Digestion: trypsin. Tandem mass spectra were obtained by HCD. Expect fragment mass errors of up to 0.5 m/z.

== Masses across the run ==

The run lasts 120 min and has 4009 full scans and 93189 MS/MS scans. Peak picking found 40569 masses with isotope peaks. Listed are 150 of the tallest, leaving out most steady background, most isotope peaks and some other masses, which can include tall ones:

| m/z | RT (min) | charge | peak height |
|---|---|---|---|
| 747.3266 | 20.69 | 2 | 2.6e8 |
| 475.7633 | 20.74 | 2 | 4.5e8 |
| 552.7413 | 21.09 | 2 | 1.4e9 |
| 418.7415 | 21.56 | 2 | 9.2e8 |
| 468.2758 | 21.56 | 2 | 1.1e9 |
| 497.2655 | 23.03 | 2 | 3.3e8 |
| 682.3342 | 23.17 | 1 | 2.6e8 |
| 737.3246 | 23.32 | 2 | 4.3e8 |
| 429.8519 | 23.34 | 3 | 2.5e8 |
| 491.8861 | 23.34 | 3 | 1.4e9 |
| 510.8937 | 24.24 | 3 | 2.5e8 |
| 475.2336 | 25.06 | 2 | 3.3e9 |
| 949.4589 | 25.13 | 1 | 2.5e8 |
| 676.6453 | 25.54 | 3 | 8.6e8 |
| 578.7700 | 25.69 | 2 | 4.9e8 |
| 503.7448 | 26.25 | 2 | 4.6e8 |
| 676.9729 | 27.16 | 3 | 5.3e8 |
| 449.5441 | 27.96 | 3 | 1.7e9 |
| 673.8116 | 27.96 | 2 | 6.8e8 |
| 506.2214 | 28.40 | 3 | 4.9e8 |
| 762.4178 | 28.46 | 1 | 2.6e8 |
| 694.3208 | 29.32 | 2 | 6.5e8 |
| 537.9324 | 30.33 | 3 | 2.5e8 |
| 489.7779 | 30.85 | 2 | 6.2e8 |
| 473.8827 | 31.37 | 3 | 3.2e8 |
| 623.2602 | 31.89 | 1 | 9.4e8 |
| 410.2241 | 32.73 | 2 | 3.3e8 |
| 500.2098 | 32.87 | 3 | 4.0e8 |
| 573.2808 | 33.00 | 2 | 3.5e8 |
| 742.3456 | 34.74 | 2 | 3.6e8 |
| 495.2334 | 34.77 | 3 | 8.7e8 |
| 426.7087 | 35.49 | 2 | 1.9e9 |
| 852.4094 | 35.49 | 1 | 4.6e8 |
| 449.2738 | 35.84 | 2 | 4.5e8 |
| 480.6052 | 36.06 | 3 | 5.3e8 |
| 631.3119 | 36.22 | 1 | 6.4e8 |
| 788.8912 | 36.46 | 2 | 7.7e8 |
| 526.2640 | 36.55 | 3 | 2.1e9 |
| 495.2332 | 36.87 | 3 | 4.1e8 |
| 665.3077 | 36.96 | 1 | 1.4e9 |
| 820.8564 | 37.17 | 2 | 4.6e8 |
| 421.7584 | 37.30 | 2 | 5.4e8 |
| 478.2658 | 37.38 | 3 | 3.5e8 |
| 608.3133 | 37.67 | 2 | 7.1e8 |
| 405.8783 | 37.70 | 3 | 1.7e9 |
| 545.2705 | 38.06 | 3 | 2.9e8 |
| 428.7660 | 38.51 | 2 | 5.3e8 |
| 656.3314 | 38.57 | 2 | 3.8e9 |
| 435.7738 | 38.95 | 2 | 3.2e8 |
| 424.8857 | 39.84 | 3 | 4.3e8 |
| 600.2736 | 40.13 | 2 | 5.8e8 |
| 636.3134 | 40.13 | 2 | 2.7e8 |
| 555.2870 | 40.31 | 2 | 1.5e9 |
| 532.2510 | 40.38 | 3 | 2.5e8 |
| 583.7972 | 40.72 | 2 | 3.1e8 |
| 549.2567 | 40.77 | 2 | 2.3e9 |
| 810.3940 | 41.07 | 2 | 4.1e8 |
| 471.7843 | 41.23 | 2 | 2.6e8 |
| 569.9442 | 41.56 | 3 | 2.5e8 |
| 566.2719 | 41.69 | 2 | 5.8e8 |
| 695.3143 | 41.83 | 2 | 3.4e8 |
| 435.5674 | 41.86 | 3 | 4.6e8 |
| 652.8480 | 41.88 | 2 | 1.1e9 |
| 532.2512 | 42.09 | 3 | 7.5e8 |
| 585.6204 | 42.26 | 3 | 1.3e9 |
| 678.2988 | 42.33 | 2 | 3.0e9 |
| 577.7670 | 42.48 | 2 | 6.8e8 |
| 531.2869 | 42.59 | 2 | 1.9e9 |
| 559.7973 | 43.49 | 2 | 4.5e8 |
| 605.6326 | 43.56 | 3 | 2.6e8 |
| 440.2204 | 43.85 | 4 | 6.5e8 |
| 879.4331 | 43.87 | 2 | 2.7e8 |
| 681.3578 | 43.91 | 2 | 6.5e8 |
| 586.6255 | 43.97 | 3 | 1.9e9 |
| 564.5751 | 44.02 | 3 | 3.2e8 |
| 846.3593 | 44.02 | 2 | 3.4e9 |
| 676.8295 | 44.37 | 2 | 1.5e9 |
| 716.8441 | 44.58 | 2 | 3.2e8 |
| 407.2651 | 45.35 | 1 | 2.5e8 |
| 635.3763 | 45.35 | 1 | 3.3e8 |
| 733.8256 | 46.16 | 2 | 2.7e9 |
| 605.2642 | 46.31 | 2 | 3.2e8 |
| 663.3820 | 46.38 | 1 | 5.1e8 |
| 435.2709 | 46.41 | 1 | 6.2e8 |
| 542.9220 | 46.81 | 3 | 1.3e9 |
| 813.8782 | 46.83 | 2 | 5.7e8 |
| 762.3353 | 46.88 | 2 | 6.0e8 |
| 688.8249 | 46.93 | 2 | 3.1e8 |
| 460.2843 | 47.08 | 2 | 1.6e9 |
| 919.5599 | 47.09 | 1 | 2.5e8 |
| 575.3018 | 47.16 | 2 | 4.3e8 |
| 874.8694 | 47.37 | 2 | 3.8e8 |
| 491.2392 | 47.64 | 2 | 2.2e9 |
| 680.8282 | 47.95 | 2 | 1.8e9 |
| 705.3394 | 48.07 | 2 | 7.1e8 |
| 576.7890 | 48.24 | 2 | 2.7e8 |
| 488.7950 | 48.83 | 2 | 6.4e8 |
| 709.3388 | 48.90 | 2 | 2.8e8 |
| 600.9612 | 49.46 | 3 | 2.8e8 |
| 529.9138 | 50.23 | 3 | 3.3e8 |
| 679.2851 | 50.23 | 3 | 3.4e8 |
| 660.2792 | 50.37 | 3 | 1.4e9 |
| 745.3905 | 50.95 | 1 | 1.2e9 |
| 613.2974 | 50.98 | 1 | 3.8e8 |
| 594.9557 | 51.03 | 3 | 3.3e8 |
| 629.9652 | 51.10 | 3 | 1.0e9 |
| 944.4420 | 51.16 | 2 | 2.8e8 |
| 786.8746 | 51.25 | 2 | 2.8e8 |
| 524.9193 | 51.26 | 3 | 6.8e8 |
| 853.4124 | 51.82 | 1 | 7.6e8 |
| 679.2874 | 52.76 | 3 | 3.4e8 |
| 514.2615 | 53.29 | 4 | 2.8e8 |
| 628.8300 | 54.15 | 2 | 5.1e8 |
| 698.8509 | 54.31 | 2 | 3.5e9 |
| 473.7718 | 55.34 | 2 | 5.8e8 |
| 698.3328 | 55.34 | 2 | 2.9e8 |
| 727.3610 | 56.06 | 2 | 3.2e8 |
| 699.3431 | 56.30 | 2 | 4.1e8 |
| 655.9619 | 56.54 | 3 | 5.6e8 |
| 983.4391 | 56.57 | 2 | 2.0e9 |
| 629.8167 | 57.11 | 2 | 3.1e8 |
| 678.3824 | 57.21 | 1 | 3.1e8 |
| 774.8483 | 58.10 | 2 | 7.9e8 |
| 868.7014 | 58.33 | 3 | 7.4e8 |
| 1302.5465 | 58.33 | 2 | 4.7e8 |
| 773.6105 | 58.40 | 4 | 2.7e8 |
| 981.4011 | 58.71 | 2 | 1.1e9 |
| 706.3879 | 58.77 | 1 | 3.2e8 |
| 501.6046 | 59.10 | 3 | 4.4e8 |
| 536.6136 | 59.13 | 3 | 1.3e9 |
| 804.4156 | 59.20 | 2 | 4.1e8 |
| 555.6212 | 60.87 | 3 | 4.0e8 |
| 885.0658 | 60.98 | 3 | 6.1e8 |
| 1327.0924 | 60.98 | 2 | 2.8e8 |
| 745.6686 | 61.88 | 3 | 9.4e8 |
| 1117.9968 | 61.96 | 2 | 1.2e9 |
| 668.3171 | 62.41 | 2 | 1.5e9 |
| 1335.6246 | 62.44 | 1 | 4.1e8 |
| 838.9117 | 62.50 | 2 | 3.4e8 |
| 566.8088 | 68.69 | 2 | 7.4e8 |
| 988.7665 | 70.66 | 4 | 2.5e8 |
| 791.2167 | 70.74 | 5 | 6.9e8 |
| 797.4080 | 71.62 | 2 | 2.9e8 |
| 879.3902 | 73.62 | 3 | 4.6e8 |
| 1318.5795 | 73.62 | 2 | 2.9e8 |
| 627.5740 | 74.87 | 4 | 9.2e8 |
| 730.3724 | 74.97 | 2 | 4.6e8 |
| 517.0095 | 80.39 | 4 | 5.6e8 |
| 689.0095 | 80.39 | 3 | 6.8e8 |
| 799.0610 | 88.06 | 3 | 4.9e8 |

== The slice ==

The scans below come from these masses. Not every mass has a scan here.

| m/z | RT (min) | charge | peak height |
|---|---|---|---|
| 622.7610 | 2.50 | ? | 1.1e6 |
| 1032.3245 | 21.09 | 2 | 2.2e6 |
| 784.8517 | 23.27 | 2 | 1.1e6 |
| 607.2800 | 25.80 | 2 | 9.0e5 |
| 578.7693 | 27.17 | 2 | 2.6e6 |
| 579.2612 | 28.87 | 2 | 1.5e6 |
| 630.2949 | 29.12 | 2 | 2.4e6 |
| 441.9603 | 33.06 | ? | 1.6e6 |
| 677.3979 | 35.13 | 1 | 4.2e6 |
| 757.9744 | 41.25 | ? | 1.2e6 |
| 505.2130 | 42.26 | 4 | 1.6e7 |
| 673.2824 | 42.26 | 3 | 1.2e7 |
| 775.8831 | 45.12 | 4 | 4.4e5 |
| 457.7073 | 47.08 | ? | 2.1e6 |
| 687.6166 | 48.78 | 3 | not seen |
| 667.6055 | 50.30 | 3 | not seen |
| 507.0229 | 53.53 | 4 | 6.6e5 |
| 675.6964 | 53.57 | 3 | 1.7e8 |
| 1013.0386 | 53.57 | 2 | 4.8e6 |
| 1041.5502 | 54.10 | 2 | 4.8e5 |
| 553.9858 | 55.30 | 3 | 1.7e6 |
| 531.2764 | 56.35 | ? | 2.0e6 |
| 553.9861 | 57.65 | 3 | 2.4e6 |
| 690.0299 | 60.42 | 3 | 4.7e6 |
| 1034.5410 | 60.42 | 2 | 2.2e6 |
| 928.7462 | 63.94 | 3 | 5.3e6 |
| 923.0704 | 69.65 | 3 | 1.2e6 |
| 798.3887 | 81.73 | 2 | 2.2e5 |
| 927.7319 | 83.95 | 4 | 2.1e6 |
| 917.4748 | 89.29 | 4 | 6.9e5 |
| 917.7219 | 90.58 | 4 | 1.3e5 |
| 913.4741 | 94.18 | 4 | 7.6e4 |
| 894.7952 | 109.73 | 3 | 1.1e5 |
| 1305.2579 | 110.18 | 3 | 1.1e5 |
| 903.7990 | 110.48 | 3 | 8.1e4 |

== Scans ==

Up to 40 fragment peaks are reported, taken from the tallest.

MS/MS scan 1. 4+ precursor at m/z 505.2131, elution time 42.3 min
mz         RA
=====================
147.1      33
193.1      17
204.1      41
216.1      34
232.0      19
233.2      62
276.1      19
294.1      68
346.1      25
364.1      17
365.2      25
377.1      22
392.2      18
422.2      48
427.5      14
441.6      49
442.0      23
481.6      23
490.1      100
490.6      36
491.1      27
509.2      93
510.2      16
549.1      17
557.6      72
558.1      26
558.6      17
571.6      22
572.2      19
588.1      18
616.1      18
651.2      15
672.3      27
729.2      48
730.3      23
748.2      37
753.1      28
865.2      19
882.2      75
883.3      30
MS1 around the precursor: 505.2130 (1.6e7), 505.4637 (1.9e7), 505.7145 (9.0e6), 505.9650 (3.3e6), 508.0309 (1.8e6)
Top candidate: C(cam)AC(cam)SHHEPYFGYSGAFK
Conf.: near certain, 99%
Assigned peaks: [(490.1, "b8²⁺"), (509.2, "y5"), (882.2, "b7"), (294.1, "y2"), (441.6, "b7²⁺"), (729.2, "y7"), (422.2, "y4"), (204.1, "a2"), (147.1, "y1"), (883.3, "b7 M+1"), (753.1, "b6"), (672.3, "y6"), (365.2, "y3"), (730.3, "y7 M+1"), (377.1, "b6²⁺"), (571.6, "b9²⁺"), (232.0, "b2"), (276.1, "y2-H2O"), (392.2, "b3"), (616.1, "b5"), (588.1, "a5"), (364.1, "a3"), (510.2, "y5 M+1")]

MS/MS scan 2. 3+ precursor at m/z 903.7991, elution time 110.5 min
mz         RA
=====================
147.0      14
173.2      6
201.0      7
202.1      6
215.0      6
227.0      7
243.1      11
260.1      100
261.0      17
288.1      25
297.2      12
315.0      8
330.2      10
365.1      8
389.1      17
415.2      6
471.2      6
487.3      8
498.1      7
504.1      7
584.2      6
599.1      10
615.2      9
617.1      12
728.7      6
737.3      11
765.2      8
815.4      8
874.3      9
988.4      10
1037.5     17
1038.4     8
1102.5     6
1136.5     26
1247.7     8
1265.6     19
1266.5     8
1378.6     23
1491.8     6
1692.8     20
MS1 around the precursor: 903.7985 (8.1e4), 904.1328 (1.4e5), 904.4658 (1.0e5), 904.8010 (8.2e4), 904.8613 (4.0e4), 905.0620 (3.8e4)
Top candidate: (carb)-MLTDLESAINSLIEVYHNYSLLK
Conf.: very likely, 85%
Assigned peaks: [(260.1, "y2"), (1136.5, "y9"), (288.1, "b2"), (1378.6, "y11"), (1692.8, "y14"), (1265.6, "y10"), (389.1, "b3"), (1037.5, "y8"), (147.0, "y1"), (617.1, "b5"), (243.1, "y2-NH3"), (737.3, "y6"), (599.1, "b5-H2O"), (874.3, "y7"), (815.4, "b7-H2O"), (1038.4, "y8 M+1"), (1266.5, "y10 M+1"), (504.1, "b4"), (498.1, "y12³⁺"), (1491.8, "y12")]

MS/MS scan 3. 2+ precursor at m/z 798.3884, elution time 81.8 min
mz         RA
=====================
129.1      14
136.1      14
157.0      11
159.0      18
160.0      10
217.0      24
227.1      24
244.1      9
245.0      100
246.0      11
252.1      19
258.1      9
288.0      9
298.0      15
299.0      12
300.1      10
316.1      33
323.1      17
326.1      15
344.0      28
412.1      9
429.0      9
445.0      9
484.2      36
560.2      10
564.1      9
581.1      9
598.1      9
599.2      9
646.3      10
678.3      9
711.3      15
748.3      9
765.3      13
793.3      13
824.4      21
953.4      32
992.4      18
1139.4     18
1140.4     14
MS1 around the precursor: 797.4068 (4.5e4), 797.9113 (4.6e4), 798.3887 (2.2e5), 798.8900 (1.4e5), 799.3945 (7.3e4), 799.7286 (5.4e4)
Top candidate: EDVIWELLNHAQE
Conf.: near certain, 99%
Assigned peaks: [(245.0, "b2"), (484.2, "y4"), (316.1, "a3"), (953.4, "y8"), (344.0, "b3"), (227.1, "b2-H2O"), (217.0, "a2"), (824.4, "y7"), (1139.4, "y9"), (159.0, "imm(W)"), (326.1, "b3-H2O"), (711.3, "y6"), (1140.4, "y9 M+1"), (258.1, "y2-H2O"), (581.1, "y5-NH3"), (598.1, "y5")]

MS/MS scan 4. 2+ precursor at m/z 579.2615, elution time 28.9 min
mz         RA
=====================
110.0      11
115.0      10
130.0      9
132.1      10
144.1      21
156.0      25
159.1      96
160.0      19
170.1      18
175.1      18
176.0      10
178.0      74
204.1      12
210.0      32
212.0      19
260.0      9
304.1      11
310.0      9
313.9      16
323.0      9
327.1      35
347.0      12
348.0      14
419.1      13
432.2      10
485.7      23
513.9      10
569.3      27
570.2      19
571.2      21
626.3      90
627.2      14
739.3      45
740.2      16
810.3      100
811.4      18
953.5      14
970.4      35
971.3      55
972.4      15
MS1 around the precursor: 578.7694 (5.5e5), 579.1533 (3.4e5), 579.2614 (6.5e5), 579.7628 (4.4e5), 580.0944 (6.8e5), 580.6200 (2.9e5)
Top candidate: unassigned

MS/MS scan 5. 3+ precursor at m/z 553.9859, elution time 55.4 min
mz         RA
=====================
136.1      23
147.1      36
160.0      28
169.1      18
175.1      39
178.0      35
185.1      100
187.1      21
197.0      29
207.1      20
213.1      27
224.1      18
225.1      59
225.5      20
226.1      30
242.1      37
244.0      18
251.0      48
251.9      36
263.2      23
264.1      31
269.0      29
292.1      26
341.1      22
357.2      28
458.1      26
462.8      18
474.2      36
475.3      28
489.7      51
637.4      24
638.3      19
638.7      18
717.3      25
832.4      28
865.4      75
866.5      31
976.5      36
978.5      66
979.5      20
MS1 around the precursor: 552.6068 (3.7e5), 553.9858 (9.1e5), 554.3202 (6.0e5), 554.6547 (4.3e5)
Top candidate: VLGESPVPH(cam)TVLNLK
Conf.: long shot, 35%
Assigned peaks: [(185.1, "a2"), (978.5, "y8"), (489.7, "y8²⁺"), (242.1, "a3 or y2-H2O"), (147.1, "y1"), (357.2, "y3-NH3"), (213.1, "b2"), (979.5, "y8 M+1"), (244.0, "y4²⁺ or b5²⁺")]

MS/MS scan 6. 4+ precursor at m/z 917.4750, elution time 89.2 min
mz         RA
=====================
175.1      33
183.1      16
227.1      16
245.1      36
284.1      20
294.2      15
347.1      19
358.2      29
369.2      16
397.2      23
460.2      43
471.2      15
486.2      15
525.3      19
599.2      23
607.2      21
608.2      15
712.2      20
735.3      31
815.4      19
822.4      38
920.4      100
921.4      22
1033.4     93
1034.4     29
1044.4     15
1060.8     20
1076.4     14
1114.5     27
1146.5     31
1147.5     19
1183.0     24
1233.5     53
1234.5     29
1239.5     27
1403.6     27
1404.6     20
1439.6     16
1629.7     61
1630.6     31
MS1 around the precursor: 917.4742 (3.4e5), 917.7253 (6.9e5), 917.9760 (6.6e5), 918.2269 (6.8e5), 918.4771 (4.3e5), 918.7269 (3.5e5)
Top candidate: LPM(ox)IQLGFC(cam)IIHAENGVKPEGLSLNPSQFLGDR
Conf.: very likely, 95%
Assigned peaks: [(920.4, "y17-H2O²⁺ or y17-NH3²⁺"), (1033.4, "y9"), (1629.7, "y15"), (1233.5, "y11"), (460.2, "y4"), (822.4, "y7"), (175.1, "y1"), (1146.5, "y10"), (1630.6, "y15 M+1"), (735.3, "y6"), (358.2, "b3"), (1034.4, "y9 M+1"), (1234.5, "y11 M+1"), (1403.6, "y13"), (1114.5, "y21²⁺"), (1239.5, "y23²⁺"), (1183.0, "y22²⁺"), (599.2, "b5"), (607.2, "y5"), (1404.6, "y13 M+1"), (712.2, "b6 or b19³⁺"), (347.1, "y3"), (1147.5, "y10 M+1"), (815.4, "y15²⁺"), (1439.6, "b12"), (183.1, "a2"), (471.2, "b4"), (1076.4, "b9")]

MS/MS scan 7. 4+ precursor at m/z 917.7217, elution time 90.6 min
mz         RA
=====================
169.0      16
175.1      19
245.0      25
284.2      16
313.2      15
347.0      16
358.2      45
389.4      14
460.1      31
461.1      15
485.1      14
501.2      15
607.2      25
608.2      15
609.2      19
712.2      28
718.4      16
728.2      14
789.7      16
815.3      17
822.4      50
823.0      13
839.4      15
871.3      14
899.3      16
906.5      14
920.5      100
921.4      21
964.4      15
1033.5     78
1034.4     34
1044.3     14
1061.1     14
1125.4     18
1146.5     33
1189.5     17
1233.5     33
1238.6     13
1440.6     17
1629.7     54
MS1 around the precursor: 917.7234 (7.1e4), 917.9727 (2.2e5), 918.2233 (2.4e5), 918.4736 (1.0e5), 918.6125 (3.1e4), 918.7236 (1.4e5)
Relative to scan 6, this peptide measures about 0.99 Da heavier. Shared peaks include that scan's y4, y5, y7, y9, y10, y11, y15 and y15²⁺.
Top candidate: LPM(ox)IQLGFC(cam)IIHAEN(deam)GVKPEGLSLNPSQFLGDR
Conf.: toss-up, 60%
Assigned peaks: [(920.5, "y17-NH3²⁺ or y17-H2O²⁺"), (1033.5, "y9"), (1629.7, "y15"), (822.4, "y7"), (358.2, "b3"), (1034.4, "y9 M+1"), (1233.5, "y11"), (1146.5, "y10"), (460.1, "y4"), (712.2, "b6"), (607.2, "y5"), (175.1, "y1"), (815.3, "y15²⁺"), (1189.5, "b10"), (789.7, "y22³⁺"), (899.3, "b8-NH3"), (347.0, "y3"), (906.5, "b16²⁺")]

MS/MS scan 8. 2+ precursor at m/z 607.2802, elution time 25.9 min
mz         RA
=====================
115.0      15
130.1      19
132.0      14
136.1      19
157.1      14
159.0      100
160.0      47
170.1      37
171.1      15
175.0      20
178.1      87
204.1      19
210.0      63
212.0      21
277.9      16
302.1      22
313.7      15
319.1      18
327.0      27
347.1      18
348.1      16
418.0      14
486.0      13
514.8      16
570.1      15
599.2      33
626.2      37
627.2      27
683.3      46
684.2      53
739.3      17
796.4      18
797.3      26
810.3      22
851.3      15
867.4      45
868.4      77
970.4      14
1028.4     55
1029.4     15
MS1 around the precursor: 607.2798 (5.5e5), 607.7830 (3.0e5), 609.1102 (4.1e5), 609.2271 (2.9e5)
Top candidate: WC(cam)AIGH(cam)QER
Conf.: toss-up, 55%
Not ruled out: WC(cam)AIGHQE(cam)R [long shot, 20%]
Positional isomers that this scan does not fully resolve.
Assigned peaks (best match): [(683.3, "y5"), (867.4, "y7"), (626.2, "y4"), (599.2, "parent-NH3²⁺"), (175.0, "y1"), (347.1, "b2"), (796.4, "y6"), (319.1, "a2"), (570.1, "b5-H2O"), (313.7, "y4²⁺"), (418.0, "b3"), (157.1, "y1-H2O")]

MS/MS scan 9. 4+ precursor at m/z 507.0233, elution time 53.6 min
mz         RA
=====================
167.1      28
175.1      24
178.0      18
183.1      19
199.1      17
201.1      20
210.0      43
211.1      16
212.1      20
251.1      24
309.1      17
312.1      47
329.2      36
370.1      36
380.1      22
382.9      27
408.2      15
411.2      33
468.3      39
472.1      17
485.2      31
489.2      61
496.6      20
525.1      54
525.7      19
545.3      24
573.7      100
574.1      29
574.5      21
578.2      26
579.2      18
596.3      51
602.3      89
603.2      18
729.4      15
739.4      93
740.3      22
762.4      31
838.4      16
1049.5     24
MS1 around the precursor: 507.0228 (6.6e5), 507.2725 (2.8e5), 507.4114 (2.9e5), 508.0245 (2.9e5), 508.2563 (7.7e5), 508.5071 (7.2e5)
Top candidate: TPIVGQPSVPGGPVHLC(cam)PGR
Conf.: near certain, 99%
Assigned peaks: [(573.7, "y11²⁺"), (739.4, "y6"), (602.3, "y5"), (489.2, "y4"), (525.1, "y10²⁺"), (596.3, "b6"), (312.1, "b3"), (468.3, "b5"), (329.2, "y3"), (370.1, "y6²⁺"), (411.2, "b4"), (762.4, "b8-H2O"), (382.9, "y11³⁺"), (1049.5, "y10"), (175.1, "y1"), (740.3, "y6 M+1"), (496.6, "y9²⁺"), (603.2, "y5 M+1"), (199.1, "b2"), (838.4, "y7")]

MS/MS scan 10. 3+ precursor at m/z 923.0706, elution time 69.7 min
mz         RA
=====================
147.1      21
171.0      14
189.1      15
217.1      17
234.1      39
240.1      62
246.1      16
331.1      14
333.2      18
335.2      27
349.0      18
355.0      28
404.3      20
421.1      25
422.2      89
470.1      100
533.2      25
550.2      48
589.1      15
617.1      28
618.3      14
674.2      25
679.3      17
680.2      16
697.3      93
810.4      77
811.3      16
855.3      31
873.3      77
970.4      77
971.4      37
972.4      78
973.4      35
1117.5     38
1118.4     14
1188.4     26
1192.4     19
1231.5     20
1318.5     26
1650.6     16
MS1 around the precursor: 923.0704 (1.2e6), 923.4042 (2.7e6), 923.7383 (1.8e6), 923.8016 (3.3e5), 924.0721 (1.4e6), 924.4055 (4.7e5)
Top candidate: (pyro)-QQDDFGKAVTDC(cam)TSNFC(cam)LFQSTSK
Conf.: near certain, 99%
Assigned peaks: [(470.1, "b4"), (697.3, "y6"), (422.2, "y4"), (972.4, "b9"), (810.4, "y7"), (970.4, "y8"), (873.3, "b8"), (240.1, "b2"), (550.2, "y5"), (234.1, "y2"), (1117.5, "y9"), (971.4, "y8 M+1"), (973.4, "b9 M+1"), (855.3, "b8-H2O"), (355.0, "b3"), (617.1, "b5"), (335.2, "y3"), (1318.5, "y11"), (1188.4, "b11"), (533.2, "y5-NH3"), (674.2, "b6"), (147.1, "y1"), (1231.5, "y10"), (349.0, "y6²⁺"), (679.3, "y6-H2O"), (217.1, "y2-NH3"), (1650.6, "b15"), (811.3, "y7 M+1"), (589.1, "a5"), (1118.4, "y9 M+1"), (618.3, "b5 M+1")]

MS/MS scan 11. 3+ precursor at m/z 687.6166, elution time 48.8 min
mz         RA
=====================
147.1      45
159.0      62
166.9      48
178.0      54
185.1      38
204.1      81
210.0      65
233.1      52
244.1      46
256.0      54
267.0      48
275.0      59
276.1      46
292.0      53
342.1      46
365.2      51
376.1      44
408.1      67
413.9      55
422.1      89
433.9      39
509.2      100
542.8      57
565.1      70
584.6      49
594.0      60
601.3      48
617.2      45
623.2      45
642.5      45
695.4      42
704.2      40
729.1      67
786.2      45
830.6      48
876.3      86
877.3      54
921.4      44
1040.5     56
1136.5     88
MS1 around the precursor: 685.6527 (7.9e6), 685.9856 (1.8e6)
Relative to scan 1, the neutral mass is about 43.00 Da heavier. Recurring here: scan 1's y1, y3, y4, y5 and y7. Moved by the same mass: scan 1's b2 to 275.0.
Top candidate: (carb)-C(cam)AC(cam)SHHEPYFGYSGAFK
Conf.: very likely, 90%
Assigned peaks: [(509.2, "y5"), (422.1, "y4"), (1136.5, "y10"), (876.3, "y8"), (204.1, "b1"), (729.1, "y7"), (275.0, "b2"), (877.3, "y8 M+1"), (365.2, "y3"), (147.1, "y1"), (695.4, "b11²⁺")]

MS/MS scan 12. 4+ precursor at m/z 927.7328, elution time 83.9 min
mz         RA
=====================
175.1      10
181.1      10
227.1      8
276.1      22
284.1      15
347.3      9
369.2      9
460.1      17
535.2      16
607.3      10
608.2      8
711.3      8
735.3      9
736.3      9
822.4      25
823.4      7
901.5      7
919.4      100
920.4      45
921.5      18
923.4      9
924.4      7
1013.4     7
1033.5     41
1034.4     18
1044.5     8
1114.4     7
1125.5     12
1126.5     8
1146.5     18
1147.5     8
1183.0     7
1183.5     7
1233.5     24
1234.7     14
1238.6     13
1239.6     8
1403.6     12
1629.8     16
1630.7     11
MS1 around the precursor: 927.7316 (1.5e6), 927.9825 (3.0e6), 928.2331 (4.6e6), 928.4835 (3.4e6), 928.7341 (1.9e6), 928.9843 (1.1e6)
Top candidate: LPM(cam)IQLGFC(cam)IIHAENGVKPEGLSLNPSQFLGDR
Conf.: toss-up, 40%
Not ruled out: (cam)-LPMIQLGFC(cam)IIHAENGVKPEGLSLNPSQFLGDR [long shot, 15%]; LPMIQLGFC(cam)IIH(cam)AENGVKPEGLSLNPSQFLGDR [long shot, 5%]
Positional isomers that this scan does not fully resolve.
Assigned peaks (best match): [(919.4, "y8"), (920.4, "y8 M+1"), (1033.5, "y9"), (822.4, "y7"), (1233.5, "y11"), (1034.4, "y9 M+1"), (1146.5, "y10"), (460.1, "y4"), (1629.8, "y15"), (1234.7, "y11 M+1"), (1238.6, "b22²⁺"), (1403.6, "y13"), (1630.7, "y15 M+1"), (175.1, "y1"), (607.3, "y5"), (736.3, "b6-NH3"), (347.3, "y3"), (735.3, "y6"), (923.4, "parent-H2O⁴⁺"), (1147.5, "y10 M+1"), (823.4, "y7 M+1"), (1183.5, "y22²⁺"), (901.5, "y8-H2O"), (1114.4, "y21²⁺")]

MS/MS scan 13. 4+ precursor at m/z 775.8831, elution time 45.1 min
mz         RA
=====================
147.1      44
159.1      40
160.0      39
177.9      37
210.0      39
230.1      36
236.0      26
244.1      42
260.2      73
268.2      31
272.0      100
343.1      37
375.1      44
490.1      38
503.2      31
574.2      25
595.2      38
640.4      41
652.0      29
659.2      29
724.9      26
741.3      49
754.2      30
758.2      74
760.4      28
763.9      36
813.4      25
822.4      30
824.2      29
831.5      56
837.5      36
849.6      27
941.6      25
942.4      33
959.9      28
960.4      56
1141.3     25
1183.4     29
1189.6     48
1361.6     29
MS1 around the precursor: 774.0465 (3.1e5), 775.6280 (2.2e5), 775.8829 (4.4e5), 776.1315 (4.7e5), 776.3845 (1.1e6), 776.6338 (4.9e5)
Top candidate: GDVAFVKHQTVTQNTNGNNDEAWAKDLK
Conf.: near certain, 99%
Assigned peaks: [(272.0, "b3"), (260.2, "y2"), (960.4, "y8"), (831.5, "y7"), (1189.6, "y10"), (375.1, "y3"), (147.1, "y1"), (244.1, "a3"), (640.4, "y17³⁺"), (159.1, "imm(W)"), (595.2, "y10²⁺"), (490.1, "b5"), (343.1, "b4"), (763.9, "b14²⁺"), (503.2, "y4"), (754.2, "b14-H2O²⁺"), (959.9, "y17²⁺"), (760.4, "y6"), (813.4, "y7-H2O"), (574.2, "y5")]

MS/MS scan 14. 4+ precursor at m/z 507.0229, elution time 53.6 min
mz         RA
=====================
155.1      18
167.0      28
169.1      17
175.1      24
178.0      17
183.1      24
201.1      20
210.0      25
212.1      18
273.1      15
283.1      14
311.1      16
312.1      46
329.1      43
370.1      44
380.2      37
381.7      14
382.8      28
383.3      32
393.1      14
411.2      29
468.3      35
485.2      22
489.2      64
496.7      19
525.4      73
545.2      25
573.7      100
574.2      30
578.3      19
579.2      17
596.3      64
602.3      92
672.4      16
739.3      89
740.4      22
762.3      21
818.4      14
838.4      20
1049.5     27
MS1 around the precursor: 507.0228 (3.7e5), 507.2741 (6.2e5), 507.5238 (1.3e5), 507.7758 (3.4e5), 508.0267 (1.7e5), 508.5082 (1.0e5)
The same precursor as scan 9 and at about the same time. Recurring here: that scan's y6, y6²⁺, y7, y9²⁺, y10, y10²⁺, y11²⁺ and y11³⁺.
Top candidate: TPIVGQPSVPGGPVHLC(cam)PGR
Conf.: near certain, 99%
Assigned peaks: [(573.7, "y11²⁺"), (602.3, "y5"), (739.3, "y6"), (525.4, "y10²⁺"), (489.2, "y4"), (596.3, "b6"), (312.1, "b3"), (370.1, "y6²⁺"), (329.1, "y3"), (468.3, "b5"), (411.2, "b4"), (382.8, "y11³⁺"), (1049.5, "y10"), (175.1, "y1"), (740.4, "y6 M+1"), (762.3, "b8-H2O"), (838.4, "y7"), (496.7, "y9²⁺"), (578.3, "b6-H2O"), (311.1, "y3-H2O"), (393.1, "b4-H2O")]

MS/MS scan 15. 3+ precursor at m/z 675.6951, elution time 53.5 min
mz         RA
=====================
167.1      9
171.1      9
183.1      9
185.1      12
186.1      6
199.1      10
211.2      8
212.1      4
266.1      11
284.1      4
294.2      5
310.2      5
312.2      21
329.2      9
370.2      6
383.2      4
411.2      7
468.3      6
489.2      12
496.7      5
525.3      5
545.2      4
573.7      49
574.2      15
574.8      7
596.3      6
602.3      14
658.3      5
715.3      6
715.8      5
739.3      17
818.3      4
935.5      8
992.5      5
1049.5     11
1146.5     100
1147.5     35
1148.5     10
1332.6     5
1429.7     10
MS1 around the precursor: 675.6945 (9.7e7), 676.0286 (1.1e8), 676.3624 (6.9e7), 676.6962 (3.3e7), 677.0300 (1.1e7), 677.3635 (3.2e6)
The same neutral mass as scan 9, at another charge and at about the same time. The peaks in common include that scan's y4, y5, y6, y6²⁺, y9²⁺, y10, y10²⁺ and y11²⁺.
Top candidate: TPIVGQPSVPGGPVHLC(cam)PGR
Conf.: near certain, 99%
Assigned peaks: [(1146.5, "y11"), (573.7, "y11²⁺"), (1147.5, "y11 M+1"), (312.2, "b3"), (739.3, "y6"), (602.3, "y5"), (489.2, "y4"), (1049.5, "y10"), (199.1, "b2"), (1429.7, "y14"), (171.1, "a2"), (329.2, "y3"), (935.5, "y8"), (411.2, "b4"), (715.3, "y14²⁺"), (596.3, "b6"), (370.2, "y6²⁺"), (468.3, "b5"), (525.3, "y10²⁺"), (294.2, "b3-H2O"), (496.7, "y9²⁺"), (1332.6, "y13"), (992.5, "y9"), (284.1, "a3")]

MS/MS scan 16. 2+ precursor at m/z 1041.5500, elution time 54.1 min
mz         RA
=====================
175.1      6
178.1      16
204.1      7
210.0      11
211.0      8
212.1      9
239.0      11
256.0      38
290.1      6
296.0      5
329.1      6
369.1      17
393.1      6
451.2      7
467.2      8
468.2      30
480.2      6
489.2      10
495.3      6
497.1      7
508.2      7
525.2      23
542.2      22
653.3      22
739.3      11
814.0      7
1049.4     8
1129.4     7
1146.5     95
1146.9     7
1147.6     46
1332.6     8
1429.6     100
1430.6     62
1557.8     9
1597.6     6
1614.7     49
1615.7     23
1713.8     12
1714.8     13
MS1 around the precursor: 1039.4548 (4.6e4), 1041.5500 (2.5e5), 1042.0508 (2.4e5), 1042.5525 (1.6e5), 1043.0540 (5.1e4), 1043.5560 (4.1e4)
Compared with scan 9, this peptide measures about 57.02 Da heavier. Shared peaks include scan 9's y1, y3, y4, y6 and y10. Moved by the same mass: scan 9's b2 to 256.0, b3 to 369.1, b4 to 468.2, b6 to 653.3.
Top candidate: (cam)-TPIVGQPSVPGGPVHLC(cam)PGR
Conf.: toss-up, 60%
Assigned peaks: [(1429.6, "y14"), (1146.5, "y11"), (1430.6, "y14 M+1"), (1614.7, "y16"), (256.0, "b2"), (468.2, "b4"), (1615.7, "y16 M+1"), (525.2, "b5 or y10²⁺"), (653.3, "b6"), (369.1, "b3"), (1714.8, "y17 M+1"), (1713.8, "y17"), (739.3, "y6"), (239.0, "b2-NH3"), (489.2, "y4"), (1557.8, "y15"), (1049.4, "y10"), (1332.6, "y13"), (497.1, "a5"), (508.2, "b5-NH3"), (451.2, "b4-NH3"), (175.1, "y1"), (1597.6, "y16-NH3"), (329.1, "y3")]

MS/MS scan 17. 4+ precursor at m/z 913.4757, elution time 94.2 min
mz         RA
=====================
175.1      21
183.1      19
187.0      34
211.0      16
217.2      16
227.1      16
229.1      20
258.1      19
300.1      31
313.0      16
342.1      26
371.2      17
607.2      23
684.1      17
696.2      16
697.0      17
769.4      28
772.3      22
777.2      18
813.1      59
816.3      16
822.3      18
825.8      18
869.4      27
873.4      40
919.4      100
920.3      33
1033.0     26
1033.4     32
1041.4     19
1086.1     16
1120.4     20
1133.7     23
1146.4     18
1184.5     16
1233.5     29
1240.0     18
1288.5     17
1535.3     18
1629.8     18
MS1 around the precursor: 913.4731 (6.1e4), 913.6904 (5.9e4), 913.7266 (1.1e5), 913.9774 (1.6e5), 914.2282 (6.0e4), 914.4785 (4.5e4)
Against scan 6, the neutral mass is about 16.00 Da lighter. The peaks in common include scan 6's y1, y5, y7, y9, y10, y11, y15 and y23²⁺. Shifted by that mass: that scan's b3 to 342.1.
Top candidate: LPMIQLGFC(cam)IIHAENGVKPEGLSLNPSQFLGDR
Conf.: very likely, 90%
Assigned peaks: [(919.4, "y8"), (873.4, "b24³⁺"), (920.3, "y8 M+1"), (1033.4, "y9"), (1233.5, "y11"), (869.4, "b15²⁺"), (342.1, "b3"), (607.2, "y5"), (175.1, "y1"), (183.1, "a2"), (1146.4, "y10"), (1240.0, "y23²⁺"), (1629.8, "y15"), (822.3, "y7"), (211.0, "b2"), (696.2, "b6")]

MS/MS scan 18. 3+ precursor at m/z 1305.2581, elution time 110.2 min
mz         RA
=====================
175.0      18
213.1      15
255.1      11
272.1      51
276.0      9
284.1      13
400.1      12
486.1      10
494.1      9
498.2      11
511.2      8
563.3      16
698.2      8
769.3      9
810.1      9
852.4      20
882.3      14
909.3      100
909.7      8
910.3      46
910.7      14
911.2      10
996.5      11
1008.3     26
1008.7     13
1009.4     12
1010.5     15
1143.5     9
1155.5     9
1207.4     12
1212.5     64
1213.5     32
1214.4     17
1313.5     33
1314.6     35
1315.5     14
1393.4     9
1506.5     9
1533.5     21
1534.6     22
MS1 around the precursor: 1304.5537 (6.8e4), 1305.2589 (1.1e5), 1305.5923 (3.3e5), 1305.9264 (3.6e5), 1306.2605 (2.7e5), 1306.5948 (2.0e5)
Top candidate: GEPDSPGELNFSYLFQLLEDEGYTGFVGC(cam)EYQPR
Conf.: near certain, 99%
Assigned peaks: [(909.3, "y7"), (1212.5, "y10"), (272.1, "y2"), (1313.5, "y11"), (1213.5, "y10 M+1"), (1008.3, "y8"), (1534.6, "y13 M+1"), (1533.5, "y13"), (852.4, "y6"), (175.0, "y1"), (563.3, "y4"), (1010.5, "y17²⁺"), (882.3, "b9"), (284.1, "b3"), (400.1, "y3"), (996.5, "b10"), (255.1, "y2-NH3"), (486.1, "b5"), (1393.4, "b13"), (1143.5, "b11"), (1155.5, "y9"), (1506.5, "b14"), (769.3, "b8")]

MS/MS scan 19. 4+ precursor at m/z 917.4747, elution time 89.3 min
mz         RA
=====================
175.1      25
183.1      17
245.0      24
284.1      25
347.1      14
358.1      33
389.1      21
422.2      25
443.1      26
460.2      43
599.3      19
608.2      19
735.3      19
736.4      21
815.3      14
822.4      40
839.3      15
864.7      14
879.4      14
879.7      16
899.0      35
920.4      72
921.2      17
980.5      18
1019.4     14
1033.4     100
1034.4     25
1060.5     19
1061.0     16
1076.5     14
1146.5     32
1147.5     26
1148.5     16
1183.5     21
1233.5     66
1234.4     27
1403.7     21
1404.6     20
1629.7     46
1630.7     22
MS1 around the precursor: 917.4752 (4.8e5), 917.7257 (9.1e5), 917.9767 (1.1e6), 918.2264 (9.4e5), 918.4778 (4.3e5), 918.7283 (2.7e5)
Same precursor as scan 6 and at about the same time. Shared peaks include that scan's y6, y7, y9, y10, y11, y13, y15 and y15²⁺.
Top candidate: LPM(ox)IQLGFC(cam)IIHAENGVKPEGLSLNPSQFLGDR
Conf.: very likely, 90%
Assigned peaks: [(1033.4, "y9"), (920.4, "y17-H2O²⁺ or y17-NH3²⁺"), (1233.5, "y11"), (1629.7, "y15"), (460.2, "y4"), (822.4, "y7"), (358.1, "b3"), (1146.5, "y10"), (1234.4, "y11 M+1"), (443.1, "y4-NH3"), (1147.5, "y10 M+1"), (175.1, "y1"), (1034.4, "y9 M+1"), (1630.7, "y15 M+1"), (1403.7, "y13"), (1183.5, "y22²⁺"), (1404.6, "y13 M+1"), (599.3, "b5"), (735.3, "y6"), (183.1, "a2"), (879.7, "y16²⁺"), (1019.4, "b18²⁺"), (1076.5, "b9"), (347.1, "y3"), (864.7, "y24³⁺"), (815.3, "y15²⁺")]

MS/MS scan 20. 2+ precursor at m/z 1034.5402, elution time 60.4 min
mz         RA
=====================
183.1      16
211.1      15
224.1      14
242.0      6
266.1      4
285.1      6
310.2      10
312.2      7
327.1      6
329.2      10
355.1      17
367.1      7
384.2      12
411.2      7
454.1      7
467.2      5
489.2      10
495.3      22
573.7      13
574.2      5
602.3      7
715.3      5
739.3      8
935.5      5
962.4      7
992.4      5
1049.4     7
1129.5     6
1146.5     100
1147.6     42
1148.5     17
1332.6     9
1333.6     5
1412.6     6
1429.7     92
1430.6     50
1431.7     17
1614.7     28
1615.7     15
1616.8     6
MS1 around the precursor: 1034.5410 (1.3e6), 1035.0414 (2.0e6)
Compared with scan 9, this peptide measures about 43.00 Da heavier. Shared peaks include that scan's y3, y4, y5, y6, y10 and y11²⁺. Moved by the same mass: that scan's b2 to 242.0, b3 to 355.1, b4 to 454.1.
Top candidate: (carb)-TPIVGQPSVPGGPVHLC(cam)PGR
Conf.: very likely, 90%
Assigned peaks: [(1146.5, "y11"), (1429.7, "y14"), (1430.6, "y14 M+1"), (1147.6, "y11 M+1"), (1614.7, "y16"), (355.1, "b3"), (1615.7, "y16 M+1"), (224.1, "b2-H2O"), (573.7, "y11²⁺"), (329.2, "y3"), (489.2, "y4"), (1332.6, "y13"), (739.3, "y6"), (312.2, "y3-NH3"), (1049.4, "y10"), (962.4, "y19²⁺"), (454.1, "b4"), (602.3, "y5"), (327.1, "a3"), (1129.5, "y11-NH3"), (242.0, "b2"), (1412.6, "y14-NH3"), (935.5, "y8"), (715.3, "y14²⁺"), (1333.6, "y13 M+1"), (992.4, "y9")]

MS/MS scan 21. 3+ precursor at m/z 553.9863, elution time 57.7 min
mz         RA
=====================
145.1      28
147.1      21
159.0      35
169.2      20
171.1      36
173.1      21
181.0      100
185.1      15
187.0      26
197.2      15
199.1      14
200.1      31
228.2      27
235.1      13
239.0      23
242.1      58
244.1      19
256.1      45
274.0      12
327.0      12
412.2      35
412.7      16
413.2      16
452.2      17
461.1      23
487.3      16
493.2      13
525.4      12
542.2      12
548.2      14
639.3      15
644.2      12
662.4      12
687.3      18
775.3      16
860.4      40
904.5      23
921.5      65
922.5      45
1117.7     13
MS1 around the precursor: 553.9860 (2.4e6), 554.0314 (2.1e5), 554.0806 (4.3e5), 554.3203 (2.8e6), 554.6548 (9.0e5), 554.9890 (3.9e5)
Top candidate: (cam)-VLGESPVPHTVLNLK
Conf.: likely, 70%
Assigned peaks: [(921.5, "y8"), (242.1, "a2 or y2-H2O"), (922.5, "y8 M+1"), (461.1, "y8²⁺"), (904.5, "y8-NH3"), (147.1, "y1"), (244.1, "y4²⁺"), (687.3, "y6"), (452.2, "y8-H2O²⁺"), (412.7, "y7²⁺"), (487.3, "y4 or b9²⁺"), (548.2, "parent-H2O³⁺"), (1117.7, "y10"), (327.0, "b3"), (644.2, "b12²⁺")]

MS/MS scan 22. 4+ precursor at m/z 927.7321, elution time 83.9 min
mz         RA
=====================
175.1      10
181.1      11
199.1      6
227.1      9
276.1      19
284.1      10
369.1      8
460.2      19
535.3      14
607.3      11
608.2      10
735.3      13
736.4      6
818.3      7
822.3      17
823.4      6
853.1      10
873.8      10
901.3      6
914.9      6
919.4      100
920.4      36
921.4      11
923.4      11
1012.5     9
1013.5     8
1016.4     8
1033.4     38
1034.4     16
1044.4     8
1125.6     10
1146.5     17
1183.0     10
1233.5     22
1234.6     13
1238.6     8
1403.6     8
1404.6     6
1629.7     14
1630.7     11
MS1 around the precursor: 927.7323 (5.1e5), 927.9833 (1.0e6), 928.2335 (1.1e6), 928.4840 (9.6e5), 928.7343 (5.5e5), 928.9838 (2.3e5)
Top candidate: LPM(cam)IQLGFC(cam)IIHAENGVKPEGLSLNPSQFLGDR
Conf.: long shot, 15%
Not ruled out: (cam)-LPMIQLGFC(cam)IIHAENGVKPEGLSLNPSQFLGDR [long shot, 10%]; LPMIQLGFC(cam)IIH(cam)AENGVKPEGLSLNPSQFLGDR [long shot, 5%]
Positional isomers that this scan does not fully resolve.
Assigned peaks (best match): [(919.4, "y8"), (1033.4, "y9"), (920.4, "y8 M+1"), (1233.5, "y11"), (460.2, "y4"), (822.3, "y7"), (1146.5, "y10"), (1034.4, "y9 M+1"), (1629.7, "y15"), (1234.6, "y11 M+1"), (735.3, "y6"), (923.4, "parent-H2O⁴⁺"), (1630.7, "y15 M+1"), (607.3, "y5"), (1183.0, "y22²⁺"), (175.1, "y1"), (1238.6, "b22²⁺"), (1016.4, "y9-NH3"), (1403.6, "y13"), (1404.6, "y13 M+1"), (823.4, "y7 M+1"), (901.3, "y8-H2O")]

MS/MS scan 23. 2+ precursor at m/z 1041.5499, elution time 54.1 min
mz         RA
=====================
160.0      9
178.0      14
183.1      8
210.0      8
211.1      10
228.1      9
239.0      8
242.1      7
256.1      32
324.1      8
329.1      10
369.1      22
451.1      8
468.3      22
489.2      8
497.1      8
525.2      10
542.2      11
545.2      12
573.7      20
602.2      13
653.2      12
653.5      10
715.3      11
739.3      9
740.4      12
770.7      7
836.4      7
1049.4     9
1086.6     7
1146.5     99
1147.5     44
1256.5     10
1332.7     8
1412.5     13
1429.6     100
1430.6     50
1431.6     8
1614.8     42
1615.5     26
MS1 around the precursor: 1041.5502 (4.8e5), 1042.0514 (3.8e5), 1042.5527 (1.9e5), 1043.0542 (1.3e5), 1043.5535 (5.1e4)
Against scan 9, this peptide measures about 57.02 Da heavier. The peaks in common include scan 9's y3, y4, y5, y6, y10 and y11²⁺. Moved by the same mass: that scan's b2 to 256.1, b3 to 369.1, b4 to 468.3, b6 to 653.2.
Top candidate: (cam)-TPIVGQPSVPGGPVHLC(cam)PGR
Conf.: likely, 65%
Assigned peaks: [(1429.6, "y14"), (1146.5, "y11"), (1430.6, "y14 M+1"), (1614.8, "y16"), (256.1, "b2"), (369.1, "b3"), (468.3, "b4"), (573.7, "y11²⁺"), (602.2, "y5"), (653.2, "b6"), (715.3, "y14²⁺"), (329.1, "y3"), (525.2, "b5 or y10²⁺"), (228.1, "a2"), (1049.4, "y10"), (739.3, "y6"), (497.1, "a5"), (239.0, "b2-NH3"), (489.2, "y4"), (1332.7, "y13"), (451.1, "b4-NH3")]

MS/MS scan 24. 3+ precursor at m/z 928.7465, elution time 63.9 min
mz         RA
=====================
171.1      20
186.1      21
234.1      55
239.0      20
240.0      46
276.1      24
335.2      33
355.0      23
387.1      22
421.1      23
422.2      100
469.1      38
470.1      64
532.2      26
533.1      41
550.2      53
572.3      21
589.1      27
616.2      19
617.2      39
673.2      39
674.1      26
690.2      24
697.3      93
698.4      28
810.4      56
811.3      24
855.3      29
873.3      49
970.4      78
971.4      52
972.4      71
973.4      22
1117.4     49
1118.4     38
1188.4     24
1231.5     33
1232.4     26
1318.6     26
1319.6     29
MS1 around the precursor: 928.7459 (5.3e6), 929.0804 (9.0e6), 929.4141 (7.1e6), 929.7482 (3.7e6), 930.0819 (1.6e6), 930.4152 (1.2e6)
Compared with scan 10, the neutral mass is about 17.03 Da heavier. Shared peaks include scan 10's y4, y5, y6, y7, y8, y9, y10 and y11.
Top candidate: QQDDFGKAVTDC(cam)TSNFC(cam)LFQSTSK
Conf.: very likely, 90%
Assigned peaks: [(422.2, "y4"), (697.3, "y6"), (970.4, "y8"), (972.4, "b9-NH3"), (470.1, "b4-NH3"), (810.4, "y7"), (234.1, "y2"), (550.2, "y5"), (971.4, "y8 M+1"), (873.3, "b8-NH3"), (1117.4, "y9"), (240.0, "b2-NH3"), (617.2, "b5-NH3"), (673.2, "b6-H2O"), (1118.4, "y9 M+1"), (335.2, "y3"), (1231.5, "y10"), (1319.6, "b23²⁺ or y23-H2O²⁺"), (698.4, "y6 M+1"), (532.2, "y5-H2O"), (1232.4, "y10 M+1"), (1318.6, "y11"), (276.1, "y5²⁺"), (1188.4, "b11-NH3"), (811.3, "y7 M+1"), (355.0, "b3-NH3"), (973.4, "b9-NH3 M+1"), (239.0, "b2-H2O"), (616.2, "b5-H2O")]

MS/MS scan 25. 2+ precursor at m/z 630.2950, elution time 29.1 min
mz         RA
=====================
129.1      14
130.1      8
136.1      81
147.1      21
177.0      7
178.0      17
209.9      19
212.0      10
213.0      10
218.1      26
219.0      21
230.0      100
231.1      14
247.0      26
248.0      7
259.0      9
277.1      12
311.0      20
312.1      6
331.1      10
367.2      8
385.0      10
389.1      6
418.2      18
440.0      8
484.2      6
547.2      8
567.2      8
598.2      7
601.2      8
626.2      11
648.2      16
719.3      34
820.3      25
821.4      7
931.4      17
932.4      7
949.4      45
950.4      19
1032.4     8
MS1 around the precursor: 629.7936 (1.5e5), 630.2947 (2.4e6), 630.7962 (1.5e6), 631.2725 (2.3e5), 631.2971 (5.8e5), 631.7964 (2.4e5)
Top candidate: YM(ox)ETATESLAK
Conf.: near certain, 99%
Assigned peaks: [(949.4, "y9"), (719.3, "y7"), (218.1, "y2"), (820.3, "y8"), (147.1, "y1"), (311.0, "b2"), (950.4, "y9 M+1"), (418.2, "y4"), (931.4, "y9-H2O"), (648.2, "y6"), (129.1, "y1-H2O"), (331.1, "y3"), (547.2, "y5"), (440.0, "b3"), (821.4, "y8 M+1")]

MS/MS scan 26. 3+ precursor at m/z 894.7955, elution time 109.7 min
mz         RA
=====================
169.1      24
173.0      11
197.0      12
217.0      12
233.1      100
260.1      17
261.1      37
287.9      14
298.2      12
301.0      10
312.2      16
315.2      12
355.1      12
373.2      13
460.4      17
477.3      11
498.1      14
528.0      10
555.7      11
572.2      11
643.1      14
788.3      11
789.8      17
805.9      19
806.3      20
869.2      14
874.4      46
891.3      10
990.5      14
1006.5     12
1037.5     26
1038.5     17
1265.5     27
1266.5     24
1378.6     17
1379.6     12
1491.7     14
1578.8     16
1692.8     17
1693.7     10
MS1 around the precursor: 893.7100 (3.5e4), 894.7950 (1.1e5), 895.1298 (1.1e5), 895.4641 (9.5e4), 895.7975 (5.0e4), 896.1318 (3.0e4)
Compared with scan 2, this peptide measures about 27.01 Da lighter. Shared peaks include scan 2's y2, y7, y8, y10, y11, y12, y12³⁺ and y14. Moved by the same mass: scan 2's b2 to 261.1.
Top candidate: M(ox)LTDLESAINSLIEVYHNYSLLK
Conf.: near certain, 99%
Assigned peaks: [(233.1, "a2"), (874.4, "y7"), (261.1, "b2"), (1265.5, "y10"), (1037.5, "y8"), (1266.5, "y10 M+1"), (806.3, "b7"), (789.8, "y13²⁺"), (1378.6, "y11"), (260.1, "y2"), (460.4, "y11³⁺ or y4"), (1692.8, "y14"), (1038.5, "y8 M+1"), (1578.8, "y13"), (312.2, "y5²⁺"), (1491.7, "y12"), (990.5, "b9"), (498.1, "y12³⁺"), (373.2, "y3"), (1379.6, "y11 M+1"), (355.1, "y3-H2O"), (788.3, "b7-H2O"), (572.2, "b5-H2O"), (1693.7, "y14 M+1")]

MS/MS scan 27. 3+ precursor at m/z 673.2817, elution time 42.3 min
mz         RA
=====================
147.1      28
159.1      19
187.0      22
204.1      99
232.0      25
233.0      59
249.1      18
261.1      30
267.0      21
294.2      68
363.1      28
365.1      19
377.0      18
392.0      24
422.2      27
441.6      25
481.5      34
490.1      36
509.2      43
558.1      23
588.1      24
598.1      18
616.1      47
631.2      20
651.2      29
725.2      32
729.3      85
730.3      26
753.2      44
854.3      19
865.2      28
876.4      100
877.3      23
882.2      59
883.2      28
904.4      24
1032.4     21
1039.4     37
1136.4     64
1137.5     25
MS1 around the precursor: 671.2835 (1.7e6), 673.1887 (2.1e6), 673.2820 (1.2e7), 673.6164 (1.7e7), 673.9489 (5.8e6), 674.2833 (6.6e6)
Same neutral mass as scan 1, in a different charge state and at about the same time. Recurring here: scan 1's b7²⁺, b8²⁺, y1, y2, y3, y4, y5 and y7.
Top candidate: C(cam)AC(cam)SHHEPYFGYSGAFK
Conf.: near certain, 99%
Assigned peaks: [(876.4, "y8"), (204.1, "a2"), (729.3, "y7"), (294.2, "y2"), (1136.4, "y10"), (882.2, "b7"), (616.1, "b5"), (753.2, "b6"), (509.2, "y5"), (1039.4, "y9"), (490.1, "b8²⁺"), (725.2, "a6"), (883.2, "b7 M+1"), (147.1, "y1"), (422.2, "y4"), (730.3, "y7 M+1"), (441.6, "b7²⁺"), (232.0, "b2"), (1137.5, "y10 M+1"), (588.1, "a5"), (392.0, "b3"), (877.3, "y8 M+1"), (365.1, "y3"), (854.3, "a7 or b15-H2O²⁺"), (377.0, "b6²⁺"), (598.1, "b5-H2O")]

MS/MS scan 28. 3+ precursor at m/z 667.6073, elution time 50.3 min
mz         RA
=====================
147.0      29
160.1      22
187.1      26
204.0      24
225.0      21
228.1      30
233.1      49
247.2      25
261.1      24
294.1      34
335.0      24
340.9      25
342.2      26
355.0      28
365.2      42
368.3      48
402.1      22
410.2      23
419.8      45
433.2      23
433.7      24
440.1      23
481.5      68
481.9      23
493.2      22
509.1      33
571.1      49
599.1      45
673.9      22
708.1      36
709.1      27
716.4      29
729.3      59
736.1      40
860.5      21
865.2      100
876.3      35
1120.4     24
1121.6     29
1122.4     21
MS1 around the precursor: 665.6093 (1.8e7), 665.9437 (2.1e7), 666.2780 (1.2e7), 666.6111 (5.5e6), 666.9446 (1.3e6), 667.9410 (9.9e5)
Relative to scan 27, the neutral mass is about 17.02 Da lighter. Shared peaks include that scan's y1, y2, y3, y5, y7 and y8. Moved by the same mass, divided by the ion's charge: scan 27's b5 to 599.1, b6 to 736.1, b7 to 865.2, b7²⁺ to 433.2, b8²⁺ to 481.5.
Top candidate: C(pyrocam)AC(cam)SHHEPYFGYSGAFK
Conf.: toss-up, 60%
Assigned peaks: [(865.2, "b7"), (481.5, "b8²⁺"), (729.3, "y7"), (571.1, "a5"), (599.1, "b5"), (365.2, "y3"), (736.1, "b6"), (708.1, "a6"), (876.3, "y8"), (294.1, "y2"), (509.1, "y5"), (147.0, "y1"), (433.2, "b7²⁺")]

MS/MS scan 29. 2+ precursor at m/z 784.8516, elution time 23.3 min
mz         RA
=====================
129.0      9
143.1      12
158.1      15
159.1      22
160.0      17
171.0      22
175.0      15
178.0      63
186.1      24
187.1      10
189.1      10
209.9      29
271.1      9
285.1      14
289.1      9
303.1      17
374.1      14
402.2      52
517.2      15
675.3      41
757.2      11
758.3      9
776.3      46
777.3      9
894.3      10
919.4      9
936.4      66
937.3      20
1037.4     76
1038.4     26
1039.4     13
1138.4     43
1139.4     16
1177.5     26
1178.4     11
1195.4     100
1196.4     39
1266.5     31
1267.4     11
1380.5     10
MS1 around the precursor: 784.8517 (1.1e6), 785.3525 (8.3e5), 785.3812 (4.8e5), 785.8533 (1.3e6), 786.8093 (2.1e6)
Top candidate: STNAGTTC(cam)TGTDLNR
Conf.: near certain, 99%
Assigned peaks: [(1195.4, "y11"), (1037.4, "y9"), (936.4, "y8"), (402.2, "y3"), (776.3, "y7"), (1138.4, "y10"), (675.3, "y6"), (1196.4, "y11 M+1"), (1266.5, "y12"), (1038.4, "y9 M+1"), (1177.5, "y11-H2O"), (171.0, "b2-H2O"), (937.3, "y8 M+1"), (303.1, "b3"), (1139.4, "y10 M+1"), (158.1, "y1-NH3"), (175.0, "y1"), (517.2, "y4"), (285.1, "b3-H2O"), (374.1, "b4"), (1267.4, "y12 M+1"), (1380.5, "y13"), (894.3, "b9"), (189.1, "b2"), (777.3, "y7 M+1"), (919.4, "y8-NH3"), (289.1, "y2"), (271.1, "y2-H2O")]

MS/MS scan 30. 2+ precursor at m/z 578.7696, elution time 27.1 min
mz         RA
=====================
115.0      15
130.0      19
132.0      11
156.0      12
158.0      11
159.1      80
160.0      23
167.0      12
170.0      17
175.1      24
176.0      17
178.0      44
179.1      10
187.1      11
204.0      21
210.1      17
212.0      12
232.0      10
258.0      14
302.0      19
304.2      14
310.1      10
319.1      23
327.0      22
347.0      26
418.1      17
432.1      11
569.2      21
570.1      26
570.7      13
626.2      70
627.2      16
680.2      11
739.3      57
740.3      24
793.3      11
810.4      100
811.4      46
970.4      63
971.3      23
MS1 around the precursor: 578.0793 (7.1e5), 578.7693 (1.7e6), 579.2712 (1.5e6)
Top candidate: WC(cam)AIGHQER
Conf.: near certain, 99%
Assigned peaks: [(810.4, "y7"), (626.2, "y5"), (970.4, "y8"), (739.3, "y6"), (811.4, "y7 M+1"), (347.0, "b2"), (175.1, "y1"), (740.3, "y6 M+1"), (319.1, "a2"), (971.3, "y8 M+1"), (569.2, "y4"), (418.1, "b3"), (627.2, "y5 M+1"), (304.2, "y2"), (432.1, "y3"), (158.0, "y1-NH3"), (793.3, "y7-NH3")]

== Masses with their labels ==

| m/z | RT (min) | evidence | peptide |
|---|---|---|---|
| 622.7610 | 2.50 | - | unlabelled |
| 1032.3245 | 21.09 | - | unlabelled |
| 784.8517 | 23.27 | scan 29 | STNAGTTC(cam)TGTDLNR |
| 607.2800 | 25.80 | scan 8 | WC(cam)AIGH(cam)QER (uncertain) |
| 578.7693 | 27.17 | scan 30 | WC(cam)AIGHQER |
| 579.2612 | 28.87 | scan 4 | unlabelled |
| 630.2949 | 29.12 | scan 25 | YM(ox)ETATESLAK |
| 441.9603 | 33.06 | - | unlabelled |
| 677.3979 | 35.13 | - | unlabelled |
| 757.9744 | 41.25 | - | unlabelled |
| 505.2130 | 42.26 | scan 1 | C(cam)AC(cam)SHHEPYFGYSGAFK |
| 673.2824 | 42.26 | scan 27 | C(cam)AC(cam)SHHEPYFGYSGAFK |
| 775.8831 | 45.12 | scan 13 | GDVAFVKHQTVTQNTNGNNDEAWAKDLK |
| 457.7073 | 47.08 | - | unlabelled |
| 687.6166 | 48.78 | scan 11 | (carb)-C(cam)AC(cam)SHHEPYFGYSGAFK |
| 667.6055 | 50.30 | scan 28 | C(pyrocam)AC(cam)SHHEPYFGYSGAFK (uncertain) |
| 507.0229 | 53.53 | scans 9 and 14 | TPIVGQPSVPGGPVHLC(cam)PGR |
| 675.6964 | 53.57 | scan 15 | TPIVGQPSVPGGPVHLC(cam)PGR |
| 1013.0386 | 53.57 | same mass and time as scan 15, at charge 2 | TPIVGQPSVPGGPVHLC(cam)PGR |
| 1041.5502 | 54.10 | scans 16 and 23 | (cam)-TPIVGQPSVPGGPVHLC(cam)PGR (uncertain) |
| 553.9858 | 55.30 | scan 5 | VLGESPVPH(cam)TVLNLK (only a guess) |
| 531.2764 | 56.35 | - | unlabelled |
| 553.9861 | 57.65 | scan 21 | (cam)-VLGESPVPHTVLNLK (uncertain) |
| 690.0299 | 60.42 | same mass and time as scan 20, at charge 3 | (carb)-TPIVGQPSVPGGPVHLC(cam)PGR |
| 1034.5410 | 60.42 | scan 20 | (carb)-TPIVGQPSVPGGPVHLC(cam)PGR |
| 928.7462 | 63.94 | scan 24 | QQDDFGKAVTDC(cam)TSNFC(cam)LFQSTSK |
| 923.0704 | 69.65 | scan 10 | (pyro)-QQDDFGKAVTDC(cam)TSNFC(cam)LFQSTSK |
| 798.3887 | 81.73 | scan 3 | EDVIWELLNHAQE |
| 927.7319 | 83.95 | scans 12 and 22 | LPM(cam)IQLGFC(cam)IIHAENGVKPEGLSLNPSQFLGDR (only a guess) |
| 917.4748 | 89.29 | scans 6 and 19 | LPM(ox)IQLGFC(cam)IIHAENGVKPEGLSLNPSQFLGDR |
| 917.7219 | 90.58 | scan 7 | LPM(ox)IQLGFC(cam)IIHAEN(deam)GVKPEGLSLNPSQFLGDR (uncertain) |
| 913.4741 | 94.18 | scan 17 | LPMIQLGFC(cam)IIHAENGVKPEGLSLNPSQFLGDR |
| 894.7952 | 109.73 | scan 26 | M(ox)LTDLESAINSLIEVYHNYSLLK |
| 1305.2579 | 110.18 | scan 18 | GEPDSPGELNFSYLFQLLEDEGYTGFVGC(cam)EYQPR |
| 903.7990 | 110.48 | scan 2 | (carb)-MLTDLESAINSLIEVYHNYSLLK |